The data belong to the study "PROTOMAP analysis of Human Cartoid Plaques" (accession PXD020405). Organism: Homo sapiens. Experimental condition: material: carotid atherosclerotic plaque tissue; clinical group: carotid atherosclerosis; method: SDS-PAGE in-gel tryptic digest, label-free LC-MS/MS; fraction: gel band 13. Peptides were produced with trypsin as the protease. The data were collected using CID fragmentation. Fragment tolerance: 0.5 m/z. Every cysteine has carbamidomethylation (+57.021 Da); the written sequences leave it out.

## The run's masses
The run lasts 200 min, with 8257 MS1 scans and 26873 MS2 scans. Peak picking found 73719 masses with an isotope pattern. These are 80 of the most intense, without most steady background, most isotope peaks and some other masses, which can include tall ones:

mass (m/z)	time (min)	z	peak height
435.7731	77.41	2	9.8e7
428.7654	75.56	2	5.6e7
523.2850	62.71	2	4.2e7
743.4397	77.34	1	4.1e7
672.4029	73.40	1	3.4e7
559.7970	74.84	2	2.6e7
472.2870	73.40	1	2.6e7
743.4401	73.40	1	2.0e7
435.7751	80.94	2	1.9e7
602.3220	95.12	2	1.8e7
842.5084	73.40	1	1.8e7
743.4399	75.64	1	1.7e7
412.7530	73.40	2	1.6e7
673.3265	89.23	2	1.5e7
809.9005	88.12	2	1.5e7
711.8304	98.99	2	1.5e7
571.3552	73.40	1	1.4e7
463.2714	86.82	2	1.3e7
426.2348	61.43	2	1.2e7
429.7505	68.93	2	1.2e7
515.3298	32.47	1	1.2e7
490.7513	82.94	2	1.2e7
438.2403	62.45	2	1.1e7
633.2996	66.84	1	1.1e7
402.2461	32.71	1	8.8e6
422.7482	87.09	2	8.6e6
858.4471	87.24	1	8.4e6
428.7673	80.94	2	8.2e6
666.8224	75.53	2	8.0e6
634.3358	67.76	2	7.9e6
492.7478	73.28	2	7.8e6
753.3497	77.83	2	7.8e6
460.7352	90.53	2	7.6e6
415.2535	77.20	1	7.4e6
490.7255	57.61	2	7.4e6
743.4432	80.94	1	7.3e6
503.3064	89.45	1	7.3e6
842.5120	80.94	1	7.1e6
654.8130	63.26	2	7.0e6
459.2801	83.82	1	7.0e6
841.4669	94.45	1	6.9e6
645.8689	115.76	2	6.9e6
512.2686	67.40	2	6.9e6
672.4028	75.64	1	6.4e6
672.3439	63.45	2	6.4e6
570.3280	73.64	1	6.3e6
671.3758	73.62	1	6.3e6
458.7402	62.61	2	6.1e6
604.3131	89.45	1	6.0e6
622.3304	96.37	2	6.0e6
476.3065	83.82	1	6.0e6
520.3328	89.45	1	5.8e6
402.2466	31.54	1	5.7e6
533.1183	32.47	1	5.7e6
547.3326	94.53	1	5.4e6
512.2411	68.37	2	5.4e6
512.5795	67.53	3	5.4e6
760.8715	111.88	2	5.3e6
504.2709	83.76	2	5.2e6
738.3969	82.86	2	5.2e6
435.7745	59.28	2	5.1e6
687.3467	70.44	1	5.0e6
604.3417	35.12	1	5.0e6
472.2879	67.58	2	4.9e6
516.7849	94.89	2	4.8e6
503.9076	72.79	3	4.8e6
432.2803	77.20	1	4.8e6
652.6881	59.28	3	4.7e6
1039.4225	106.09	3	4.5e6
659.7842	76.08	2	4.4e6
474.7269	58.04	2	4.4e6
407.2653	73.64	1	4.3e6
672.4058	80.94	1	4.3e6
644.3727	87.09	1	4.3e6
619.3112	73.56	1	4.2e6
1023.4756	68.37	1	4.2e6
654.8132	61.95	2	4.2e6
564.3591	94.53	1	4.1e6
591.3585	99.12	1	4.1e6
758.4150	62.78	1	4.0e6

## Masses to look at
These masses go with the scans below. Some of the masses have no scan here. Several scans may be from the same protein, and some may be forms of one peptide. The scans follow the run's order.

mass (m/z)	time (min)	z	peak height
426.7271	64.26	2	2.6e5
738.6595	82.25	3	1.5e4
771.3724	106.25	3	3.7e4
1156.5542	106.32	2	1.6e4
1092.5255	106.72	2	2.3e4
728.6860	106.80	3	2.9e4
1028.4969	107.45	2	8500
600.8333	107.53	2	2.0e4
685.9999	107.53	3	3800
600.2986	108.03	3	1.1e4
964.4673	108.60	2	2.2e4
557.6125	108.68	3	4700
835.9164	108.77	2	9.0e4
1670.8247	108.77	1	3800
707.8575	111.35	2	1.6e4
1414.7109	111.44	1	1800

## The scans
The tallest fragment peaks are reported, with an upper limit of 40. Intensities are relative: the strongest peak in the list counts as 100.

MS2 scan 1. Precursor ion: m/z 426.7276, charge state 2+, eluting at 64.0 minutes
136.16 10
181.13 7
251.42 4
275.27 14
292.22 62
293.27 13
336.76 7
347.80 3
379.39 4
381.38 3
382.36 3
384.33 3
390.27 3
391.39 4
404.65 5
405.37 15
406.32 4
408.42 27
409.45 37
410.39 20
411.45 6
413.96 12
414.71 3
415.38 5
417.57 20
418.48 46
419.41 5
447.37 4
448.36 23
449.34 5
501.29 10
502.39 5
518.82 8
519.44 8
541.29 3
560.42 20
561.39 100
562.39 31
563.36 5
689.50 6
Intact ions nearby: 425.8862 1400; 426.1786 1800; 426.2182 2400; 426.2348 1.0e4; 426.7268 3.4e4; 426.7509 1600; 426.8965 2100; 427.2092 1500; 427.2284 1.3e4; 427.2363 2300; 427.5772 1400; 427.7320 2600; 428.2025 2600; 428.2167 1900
Best candidate: KYIDGEK
Assignment confidence: outside chance
From: Shootin-1 (SHTN1, A0MZ66), if the peptide is right
Annotation:
136.16 10 Y immonium
181.13 7 ?
251.42 4 ?
275.27 14 b2-17
292.22 62 b2
293.27 13 ?
336.76 7 ?
347.80 3 ?
379.39 4 ?
381.38 3 ?
382.36 3 ?
384.33 3 ?
390.27 3 ?
391.39 4 ?
404.65 5 ?
405.37 15 b3
406.32 4 b3 M+1
408.42 27 ?
409.45 37 ?
410.39 20 ?
411.45 6 ?
413.96 12 ?
414.71 3 ?
415.38 5 ?
417.57 20 precursor-18(2+)
418.48 46 ?
419.41 5 ?
447.37 4 ?
448.36 23 y4
449.34 5 y4 M+1
501.29 10 ?
502.39 5 ?
518.82 8 ?
519.44 8 ?
541.29 3 ?
560.42 20 b5-17
561.39 100 y5
562.39 31 y5 M+1
563.36 5 ?
689.50 6 b6-17

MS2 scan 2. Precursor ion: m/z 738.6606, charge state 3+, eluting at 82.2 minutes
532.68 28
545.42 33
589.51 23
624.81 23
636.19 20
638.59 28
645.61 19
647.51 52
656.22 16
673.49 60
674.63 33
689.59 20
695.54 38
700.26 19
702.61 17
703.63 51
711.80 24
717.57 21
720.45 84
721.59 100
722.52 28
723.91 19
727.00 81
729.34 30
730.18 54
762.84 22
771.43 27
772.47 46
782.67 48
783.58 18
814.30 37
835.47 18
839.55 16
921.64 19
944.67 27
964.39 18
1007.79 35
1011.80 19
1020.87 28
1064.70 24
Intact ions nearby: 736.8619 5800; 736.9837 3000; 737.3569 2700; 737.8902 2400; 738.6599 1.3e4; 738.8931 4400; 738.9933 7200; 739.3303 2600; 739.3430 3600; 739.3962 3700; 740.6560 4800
Best candidate: DNKETFGEM(+15.99)SDGDVQEQLR
Assignment confidence: secure
From: Matrix-remodeling-associated protein 7 (MXRA7, P84157)
Annotation:
532.68 28 ?
545.42 33 y4
589.51 23 ?
624.81 23 ?
636.19 20 b11(2+)
638.59 28 ?
645.61 19 ?
647.51 52 y11(2+)
656.22 16 ?
673.49 60 y5
674.63 33 y5 M+1
689.59 20 ?
695.54 38 ?
700.26 19 ?
702.61 17 ?
703.63 51 ?
711.80 24 y12(2+)
717.57 21 ?
720.45 84 ?
721.59 100 ?
722.52 28 ?
723.91 19 ?
727.00 81 ?
729.34 30 ?
730.18 54 ?
762.84 22 ?
771.43 27 b14(2+)
772.47 46 y6
782.67 48 ?
783.58 18 ?
814.30 37 y14(2+)
835.47 18 b15(2+)
839.55 16 ?
921.64 19 b8
944.67 27 y8
964.39 18 b17(2+)
1007.79 35 ?
1011.80 19 ?
1020.87 28 b18(2+)
1064.70 24 ?

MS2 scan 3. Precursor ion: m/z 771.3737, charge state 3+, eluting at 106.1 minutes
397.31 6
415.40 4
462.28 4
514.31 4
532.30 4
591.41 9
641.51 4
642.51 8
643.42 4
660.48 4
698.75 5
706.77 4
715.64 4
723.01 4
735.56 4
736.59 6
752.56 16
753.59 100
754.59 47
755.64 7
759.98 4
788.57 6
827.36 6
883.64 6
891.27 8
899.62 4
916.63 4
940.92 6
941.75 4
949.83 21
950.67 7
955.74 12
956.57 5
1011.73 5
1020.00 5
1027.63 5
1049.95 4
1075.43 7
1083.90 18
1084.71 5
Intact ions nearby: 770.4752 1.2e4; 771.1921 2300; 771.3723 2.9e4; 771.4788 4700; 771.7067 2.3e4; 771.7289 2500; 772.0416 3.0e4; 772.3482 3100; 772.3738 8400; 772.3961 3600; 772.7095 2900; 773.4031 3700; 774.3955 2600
Best candidate: TLSLPELEQQQEQQQEQQQ
Assignment confidence: secure
From: Apolipoprotein A-IV (APOA4, P06727)
Annotation:
397.31 6 ?
415.40 4 b4
462.28 4 ?
514.31 4 ?
532.30 4 y4
591.41 9 ?
641.51 4 b6
642.51 8 ?
643.42 4 ?
660.48 4 y5
698.75 5 ?
706.77 4 ?
715.64 4 ?
723.01 4 ?
735.56 4 ?
736.59 6 b7-18
752.56 16 ?
753.59 100 ?
754.59 47 ?
755.64 7 ?
759.98 4 ?
788.57 6 y6
827.36 6 ?
883.64 6 b8
891.27 8 b15(2+)
899.62 4 ?
916.63 4 y7
940.92 6 ?
941.75 4 ?
949.83 21 ?
950.67 7 ?
955.74 12 b16(2+)
956.57 5 ?
1011.73 5 b9
1020.00 5 ?
1027.63 5 y8-18
1049.95 4 ?
1075.43 7 ?
1083.90 18 b18(2+)
1084.71 5 ?

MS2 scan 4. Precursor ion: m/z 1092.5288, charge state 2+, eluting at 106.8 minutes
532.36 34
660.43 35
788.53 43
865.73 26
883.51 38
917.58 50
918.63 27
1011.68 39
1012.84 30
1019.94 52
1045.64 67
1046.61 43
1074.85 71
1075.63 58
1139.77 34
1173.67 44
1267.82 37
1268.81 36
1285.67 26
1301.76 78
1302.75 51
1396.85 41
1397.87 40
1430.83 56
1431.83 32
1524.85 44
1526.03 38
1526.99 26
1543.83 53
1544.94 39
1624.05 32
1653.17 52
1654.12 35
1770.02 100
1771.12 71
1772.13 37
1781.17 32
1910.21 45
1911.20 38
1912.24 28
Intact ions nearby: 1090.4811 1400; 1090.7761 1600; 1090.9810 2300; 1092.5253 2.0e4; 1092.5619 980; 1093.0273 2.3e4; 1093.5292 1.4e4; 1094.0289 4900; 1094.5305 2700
Compared with scan 3, the neutral mass is about 128.06 Da lighter. The peaks in common include that scan's b8 and b9. Shifted by that mass: scan 3's y5 to 532.36 (y4 here), y6 to 660.43 (y5 here), y7 to 788.53 (y6 here).
Best candidate: TLSLPELEQQQEQQQEQQ
Assignment confidence: secure
From: Apolipoprotein A-IV (APOA4, P06727)
Annotation:
532.36 34 y4
660.43 35 y5
788.53 43 y6
865.73 26 b8-18
883.51 38 b8
917.58 50 y7
918.63 27 y7 M+1
1011.68 39 b9
1012.84 30 b9 M+1
1019.94 52 ?
1045.64 67 y8
1046.61 43 y8 M+1
1074.85 71 ?
1075.63 58 ?
1139.77 34 b10
1173.67 44 y9
1267.82 37 b11
1268.81 36 b11 M+1
1285.67 26 ?
1301.76 78 y10
1302.75 51 y10 M+1
1396.85 41 b12
1397.87 40 b12 M+1
1430.83 56 y11
1431.83 32 y11 M+1
1524.85 44 b13
1526.03 38 b13 M+1
1526.99 26 ?
1543.83 53 y12
1544.94 39 y12 M+1
1624.05 32 ?
1653.17 52 ?
1654.12 35 ?
1770.02 100 y14
1771.12 71 y14 M+1
1772.13 37 ?
1781.17 32 b15
1910.21 45 b16
1911.20 38 b16 M+1
1912.24 28 ?

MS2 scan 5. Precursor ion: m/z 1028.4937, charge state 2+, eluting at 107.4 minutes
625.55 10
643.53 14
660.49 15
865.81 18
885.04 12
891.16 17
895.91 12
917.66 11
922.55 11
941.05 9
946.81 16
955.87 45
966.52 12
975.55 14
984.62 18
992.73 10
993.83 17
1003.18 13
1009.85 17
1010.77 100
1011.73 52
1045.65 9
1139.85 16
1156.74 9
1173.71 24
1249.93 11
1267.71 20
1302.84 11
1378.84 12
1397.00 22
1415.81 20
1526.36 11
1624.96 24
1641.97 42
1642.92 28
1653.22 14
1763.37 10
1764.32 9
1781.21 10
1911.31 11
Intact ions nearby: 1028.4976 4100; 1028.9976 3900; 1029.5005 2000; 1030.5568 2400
Against scan 4, this peptide measures about 128.07 Da lighter. The peaks in common include that scan's b10, b11, b12 and b15. Shifted by that mass: that scan's y6 to 660.49 (y5 here), y8 to 917.66 (y7 here), y9 to 1045.65 (y8 here), y10 to 1173.71 (y9 here), y11 to 1302.84 (y10 here).
Best candidate: TLSLPELEQQQEQQQEQ
Assignment confidence: secure
From: Apolipoprotein A-IV (APOA4, P06727)
Annotation:
625.55 10 ?
643.53 14 y5-17
660.49 15 y5
865.81 18 ?
885.04 12 ?
891.16 17 ?
895.91 12 ?
917.66 11 y7
922.55 11 ?
941.05 9 ?
946.81 16 ?
955.87 45 ?
966.52 12 ?
975.55 14 ?
984.62 18 ?
992.73 10 ?
993.83 17 b9-18
1003.18 13 ?
1009.85 17 ?
1010.77 100 ?
1011.73 52 ?
1045.65 9 y8
1139.85 16 b10
1156.74 9 y9-17
1173.71 24 y9
1249.93 11 b11-18
1267.71 20 b11
1302.84 11 y10
1378.84 12 b12-18
1397.00 22 b12
1415.81 20 y11
1526.36 11 ?
1624.96 24 y13-17 or a14
1641.97 42 y13
1642.92 28 y13 M+1
1653.22 14 b14
1763.37 10 ?
1764.32 9 ?
1781.21 10 b15
1911.31 11 ?

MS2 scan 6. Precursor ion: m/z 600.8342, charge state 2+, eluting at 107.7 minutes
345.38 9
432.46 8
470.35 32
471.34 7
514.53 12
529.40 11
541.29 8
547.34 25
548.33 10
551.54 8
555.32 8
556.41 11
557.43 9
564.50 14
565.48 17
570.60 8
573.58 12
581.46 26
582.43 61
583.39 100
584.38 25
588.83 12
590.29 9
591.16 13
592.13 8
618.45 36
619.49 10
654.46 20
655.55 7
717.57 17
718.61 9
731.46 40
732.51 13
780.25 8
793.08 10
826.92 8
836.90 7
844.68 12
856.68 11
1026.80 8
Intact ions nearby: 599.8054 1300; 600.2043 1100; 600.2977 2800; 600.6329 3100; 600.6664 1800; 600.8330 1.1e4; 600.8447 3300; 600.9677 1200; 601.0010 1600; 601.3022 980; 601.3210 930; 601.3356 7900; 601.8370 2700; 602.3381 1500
Best candidate: IAGDALLDSGIR
Assignment confidence: favoured
Alternative assignments: IAGDLALDSGIR (outside chance)
From: Ubiquitin-associated and SH3 domain-containing protein A (UBASH3A, P57075), if the peptide is right
Annotation under the best match:
345.38 9 y3
432.46 8 y4
470.35 32 ?
471.34 7 ?
514.53 12 ?
529.40 11 y5-18
541.29 8 b6
547.34 25 y5
548.33 10 y5 M+1
551.54 8 ?
555.32 8 ?
556.41 11 ?
557.43 9 ?
564.50 14 ?
565.48 17 ?
570.60 8 ?
573.58 12 ?
581.46 26 ?
582.43 61 ?
583.39 100 ?
584.38 25 ?
588.83 12 ?
590.29 9 ?
591.16 13 ?
592.13 8 ?
618.45 36 ?
619.49 10 ?
654.46 20 b7
655.55 7 b7 M+1
717.57 17 ?
718.61 9 ?
731.46 40 ?
732.51 13 ?
780.25 8 ?
793.08 10 ?
826.92 8 ?
836.90 7 ?
844.68 12 y8
856.68 11 b9
1026.80 8 b11

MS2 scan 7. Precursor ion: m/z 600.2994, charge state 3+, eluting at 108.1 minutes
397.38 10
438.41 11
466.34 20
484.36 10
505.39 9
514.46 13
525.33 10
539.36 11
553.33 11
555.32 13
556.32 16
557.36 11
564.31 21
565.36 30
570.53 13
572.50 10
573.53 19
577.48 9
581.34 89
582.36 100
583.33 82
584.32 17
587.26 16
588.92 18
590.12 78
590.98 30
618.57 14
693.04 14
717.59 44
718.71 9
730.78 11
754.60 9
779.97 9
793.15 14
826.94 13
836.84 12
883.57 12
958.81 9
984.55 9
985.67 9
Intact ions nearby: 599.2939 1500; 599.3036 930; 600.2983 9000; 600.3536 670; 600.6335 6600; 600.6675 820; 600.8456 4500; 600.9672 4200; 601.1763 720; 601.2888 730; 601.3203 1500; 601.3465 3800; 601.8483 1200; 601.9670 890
Best candidate: no peptide assigned

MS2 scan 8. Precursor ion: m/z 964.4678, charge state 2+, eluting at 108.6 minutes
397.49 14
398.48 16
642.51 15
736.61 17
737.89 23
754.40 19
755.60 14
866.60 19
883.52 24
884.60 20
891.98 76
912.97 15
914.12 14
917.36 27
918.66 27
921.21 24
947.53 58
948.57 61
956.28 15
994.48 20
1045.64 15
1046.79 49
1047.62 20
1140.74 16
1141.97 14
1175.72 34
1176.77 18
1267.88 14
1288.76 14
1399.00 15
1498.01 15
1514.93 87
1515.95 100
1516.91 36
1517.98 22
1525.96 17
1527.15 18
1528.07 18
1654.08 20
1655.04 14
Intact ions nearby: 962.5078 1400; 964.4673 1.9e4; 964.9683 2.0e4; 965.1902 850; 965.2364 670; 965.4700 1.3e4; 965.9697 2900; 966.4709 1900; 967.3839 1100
Relative to scan 4, this peptide measures about 256.12 Da lighter. Recurring here: scan 4's b8. Moved by the same mass: scan 4's y9 to 917.36 (y7 here), y10 to 1045.64 (y8 here).
Best candidate: TLSLPELEQQQEQQQE
Assignment confidence: favoured
From: Apolipoprotein A-IV (APOA4, P06727), if the peptide is right
Annotation:
397.49 14 ?
398.48 16 ?
642.51 15 ?
736.61 17 ?
737.89 23 ?
754.40 19 b7
755.60 14 ?
866.60 19 ?
883.52 24 b8
884.60 20 ?
891.98 76 ?
912.97 15 ?
914.12 14 ?
917.36 27 y7
918.66 27 ?
921.21 24 ?
947.53 58 ?
948.57 61 ?
956.28 15 precursor-17(2+)
994.48 20 b9-17
1045.64 15 y8
1046.79 49 ?
1047.62 20 ?
1140.74 16 ?
1141.97 14 ?
1175.72 34 ?
1176.77 18 ?
1267.88 14 ?
1288.76 14 ?
1399.00 15 ?
1498.01 15 ?
1514.93 87 ?
1515.95 100 ?
1516.91 36 ?
1517.98 22 ?
1525.96 17 ?
1527.15 18 ?
1528.07 18 ?
1654.08 20 ?
1655.04 14 ?

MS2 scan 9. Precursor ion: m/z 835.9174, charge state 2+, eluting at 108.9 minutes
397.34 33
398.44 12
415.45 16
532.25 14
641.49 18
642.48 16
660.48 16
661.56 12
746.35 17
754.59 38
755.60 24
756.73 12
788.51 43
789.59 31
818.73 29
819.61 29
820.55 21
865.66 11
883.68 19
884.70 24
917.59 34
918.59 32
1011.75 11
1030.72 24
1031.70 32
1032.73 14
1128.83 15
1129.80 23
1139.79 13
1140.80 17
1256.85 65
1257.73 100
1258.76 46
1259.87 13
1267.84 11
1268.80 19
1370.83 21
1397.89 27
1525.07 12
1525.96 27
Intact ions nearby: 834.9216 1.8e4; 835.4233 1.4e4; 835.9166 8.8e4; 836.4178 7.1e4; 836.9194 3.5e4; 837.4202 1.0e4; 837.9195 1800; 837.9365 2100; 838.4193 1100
Compared with scan 5, this peptide measures about 385.15 Da lighter. Recurring here: that scan's b10 and b11. Shifted by that mass: that scan's b12 to 1011.75 (b9 here), y8 to 660.48 (y5 here), y9 to 788.51 (y6 here), y10 to 917.59 (y7 here), y11 to 1030.72 (y8 here).
Best candidate: TLSLPELEQQQEQQ
Assignment confidence: secure
From: Apolipoprotein A-IV (APOA4, P06727)
Annotation:
397.34 33 b4-18
398.44 12 b4-18 M+1
415.45 16 b4
532.25 14 ?
641.49 18 b6
642.48 16 ?
660.48 16 y5
661.56 12 ?
746.35 17 ?
754.59 38 b7
755.60 24 b7 M+1
756.73 12 ?
788.51 43 y6
789.59 31 ?
818.73 29 ?
819.61 29 ?
820.55 21 ?
865.66 11 b8-18
883.68 19 b8
884.70 24 ?
917.59 34 y7
918.59 32 ?
1011.75 11 b9
1030.72 24 y8
1031.70 32 ?
1032.73 14 ?
1128.83 15 ?
1129.80 23 ?
1139.79 13 b10
1140.80 17 ?
1256.85 65 y10
1257.73 100 ?
1258.76 46 ?
1259.87 13 ?
1267.84 11 b11
1268.80 19 ?
1370.83 21 ?
1397.89 27 ?
1525.07 12 b13
1525.96 27 ?

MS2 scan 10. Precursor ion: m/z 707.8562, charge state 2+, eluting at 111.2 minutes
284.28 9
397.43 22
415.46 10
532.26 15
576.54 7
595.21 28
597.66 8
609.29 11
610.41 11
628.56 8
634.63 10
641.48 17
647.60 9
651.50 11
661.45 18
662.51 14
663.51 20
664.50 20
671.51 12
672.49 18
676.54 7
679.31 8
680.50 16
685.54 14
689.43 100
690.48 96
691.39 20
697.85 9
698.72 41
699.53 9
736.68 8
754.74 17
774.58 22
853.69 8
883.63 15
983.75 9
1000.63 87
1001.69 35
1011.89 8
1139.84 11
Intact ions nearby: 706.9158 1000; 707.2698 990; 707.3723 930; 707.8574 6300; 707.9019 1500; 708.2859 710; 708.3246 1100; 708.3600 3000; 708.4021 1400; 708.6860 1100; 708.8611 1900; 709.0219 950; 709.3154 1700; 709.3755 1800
Relative to scan 9, this peptide measures about 256.12 Da lighter. Shared peaks include that scan's b4, b6, b8, b9 and b10. Moved by the same mass: that scan's y6 to 532.26 (y4 here), y7 to 661.45 (y5 here), y8 to 774.58 (y6 here), y10 to 1000.63 (y8 here).
Best candidate: TLSLPELEQQQE
Assignment confidence: secure
From: Apolipoprotein A-IV (APOA4, P06727)
Annotation:
284.28 9 b3-18
397.43 22 b4-18
415.46 10 b4
532.26 15 y4
576.54 7 ?
595.21 28 ?
597.66 8 ?
609.29 11 ?
610.41 11 ?
628.56 8 ?
634.63 10 ?
641.48 17 b6
647.60 9 ?
651.50 11 ?
661.45 18 y5
662.51 14 ?
663.51 20 ?
664.50 20 ?
671.51 12 ?
672.49 18 ?
676.54 7 ?
679.31 8 ?
680.50 16 ?
685.54 14 ?
689.43 100 ?
690.48 96 ?
691.39 20 ?
697.85 9 ?
698.72 41 precursor-18(2+)
699.53 9 ?
736.68 8 b7-18
754.74 17 ?
774.58 22 y6
853.69 8 ?
883.63 15 b8
983.75 9 ?
1000.63 87 y8
1001.69 35 y8 M+1
1011.89 8 b9
1139.84 11 b10

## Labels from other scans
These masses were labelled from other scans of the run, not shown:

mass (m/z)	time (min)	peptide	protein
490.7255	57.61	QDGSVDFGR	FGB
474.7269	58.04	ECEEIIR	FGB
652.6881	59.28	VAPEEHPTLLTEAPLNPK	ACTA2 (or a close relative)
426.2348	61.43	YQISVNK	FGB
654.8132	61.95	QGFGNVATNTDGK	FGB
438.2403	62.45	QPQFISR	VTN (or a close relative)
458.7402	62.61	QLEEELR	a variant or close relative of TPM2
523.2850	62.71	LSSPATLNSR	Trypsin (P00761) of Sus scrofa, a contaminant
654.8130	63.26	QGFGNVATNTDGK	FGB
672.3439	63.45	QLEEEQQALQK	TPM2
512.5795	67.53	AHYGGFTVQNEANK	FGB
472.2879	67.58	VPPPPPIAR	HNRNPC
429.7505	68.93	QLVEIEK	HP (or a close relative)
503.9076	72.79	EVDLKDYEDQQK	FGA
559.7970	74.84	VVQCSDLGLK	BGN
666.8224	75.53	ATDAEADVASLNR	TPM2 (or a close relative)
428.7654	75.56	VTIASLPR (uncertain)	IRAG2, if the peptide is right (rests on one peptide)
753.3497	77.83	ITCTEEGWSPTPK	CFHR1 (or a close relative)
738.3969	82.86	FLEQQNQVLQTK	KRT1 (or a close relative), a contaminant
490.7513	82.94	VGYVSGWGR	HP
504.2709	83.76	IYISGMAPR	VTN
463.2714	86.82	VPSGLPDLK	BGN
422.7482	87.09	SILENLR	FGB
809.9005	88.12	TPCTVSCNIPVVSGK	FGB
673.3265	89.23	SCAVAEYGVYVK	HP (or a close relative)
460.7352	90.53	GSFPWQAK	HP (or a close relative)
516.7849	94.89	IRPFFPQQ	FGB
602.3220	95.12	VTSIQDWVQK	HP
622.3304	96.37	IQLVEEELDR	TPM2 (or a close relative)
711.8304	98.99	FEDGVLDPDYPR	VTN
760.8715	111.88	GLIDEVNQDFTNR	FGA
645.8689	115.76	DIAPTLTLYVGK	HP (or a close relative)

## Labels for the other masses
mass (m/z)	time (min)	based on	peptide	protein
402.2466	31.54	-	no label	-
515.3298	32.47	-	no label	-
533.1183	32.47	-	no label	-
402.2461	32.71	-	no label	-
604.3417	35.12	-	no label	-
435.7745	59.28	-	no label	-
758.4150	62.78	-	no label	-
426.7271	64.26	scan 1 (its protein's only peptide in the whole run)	KYIDGEK (only a guess)	SHTN1, if the peptide is right (rests on one peptide)
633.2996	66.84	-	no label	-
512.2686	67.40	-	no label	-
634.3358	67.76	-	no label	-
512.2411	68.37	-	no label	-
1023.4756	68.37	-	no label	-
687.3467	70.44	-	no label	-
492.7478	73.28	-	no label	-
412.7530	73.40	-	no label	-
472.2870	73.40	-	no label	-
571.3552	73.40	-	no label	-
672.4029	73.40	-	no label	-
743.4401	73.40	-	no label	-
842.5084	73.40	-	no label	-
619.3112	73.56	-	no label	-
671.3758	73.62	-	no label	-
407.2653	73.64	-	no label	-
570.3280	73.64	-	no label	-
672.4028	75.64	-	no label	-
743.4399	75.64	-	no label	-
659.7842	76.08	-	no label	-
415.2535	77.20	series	probably an ethoxylated polymer, in a series with steps of C2H4O	-
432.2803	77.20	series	probably an ethoxylated polymer, in a series with steps of C2H4O	-
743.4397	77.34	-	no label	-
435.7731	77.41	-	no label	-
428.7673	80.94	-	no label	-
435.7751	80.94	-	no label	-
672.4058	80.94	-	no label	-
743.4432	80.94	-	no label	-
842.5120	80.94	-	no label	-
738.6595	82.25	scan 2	DNKETFGEM(+15.99)SDGDVQEQLR	MXRA7
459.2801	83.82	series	probably an ethoxylated polymer, in a series with steps of C2H4O	-
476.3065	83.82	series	probably an ethoxylated polymer, in a series with steps of C2H4O	-
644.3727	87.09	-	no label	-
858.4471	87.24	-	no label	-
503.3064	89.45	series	probably an ethoxylated polymer, in a series with steps of C2H4O	-
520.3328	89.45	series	probably an ethoxylated polymer, in a series with steps of C2H4O	-
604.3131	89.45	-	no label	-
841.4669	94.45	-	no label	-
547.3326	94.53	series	probably an ethoxylated polymer, in a series with steps of C2H4O	-
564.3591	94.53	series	probably an ethoxylated polymer, in a series with steps of C2H4O	-
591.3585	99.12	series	probably an ethoxylated polymer, in a series with steps of C2H4O	-
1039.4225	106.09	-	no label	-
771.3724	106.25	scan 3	TLSLPELEQQQEQQQEQQQ	APOA4
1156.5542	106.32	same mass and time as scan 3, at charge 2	TLSLPELEQQQEQQQEQQQ	APOA4
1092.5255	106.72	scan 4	TLSLPELEQQQEQQQEQQ	APOA4
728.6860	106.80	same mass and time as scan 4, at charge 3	TLSLPELEQQQEQQQEQQ	APOA4
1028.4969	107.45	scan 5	TLSLPELEQQQEQQQEQ	APOA4
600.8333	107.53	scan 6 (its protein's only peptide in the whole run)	IAGDALLDSGIR (uncertain)	UBASH3A, if the peptide is right (rests on one peptide)
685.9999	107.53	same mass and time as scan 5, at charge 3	TLSLPELEQQQEQQQEQ	APOA4
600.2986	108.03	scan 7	no label	-
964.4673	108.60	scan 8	TLSLPELEQQQEQQQE (uncertain)	APOA4, if the peptide is right
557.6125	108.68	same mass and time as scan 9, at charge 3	TLSLPELEQQQEQQ	APOA4
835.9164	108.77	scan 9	TLSLPELEQQQEQQ	APOA4
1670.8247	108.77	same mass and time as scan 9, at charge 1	TLSLPELEQQQEQQ	APOA4
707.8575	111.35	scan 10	TLSLPELEQQQE	APOA4
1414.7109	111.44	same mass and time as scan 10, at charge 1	TLSLPELEQQQE	APOA4

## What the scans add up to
- Scans 3, 4, 5, 9 and 10: 5 peptides of Apolipoprotein A-IV (APOA4, P06727). These scans cover residues 367-385 of its 396 residues. Scan 8 may belong here too.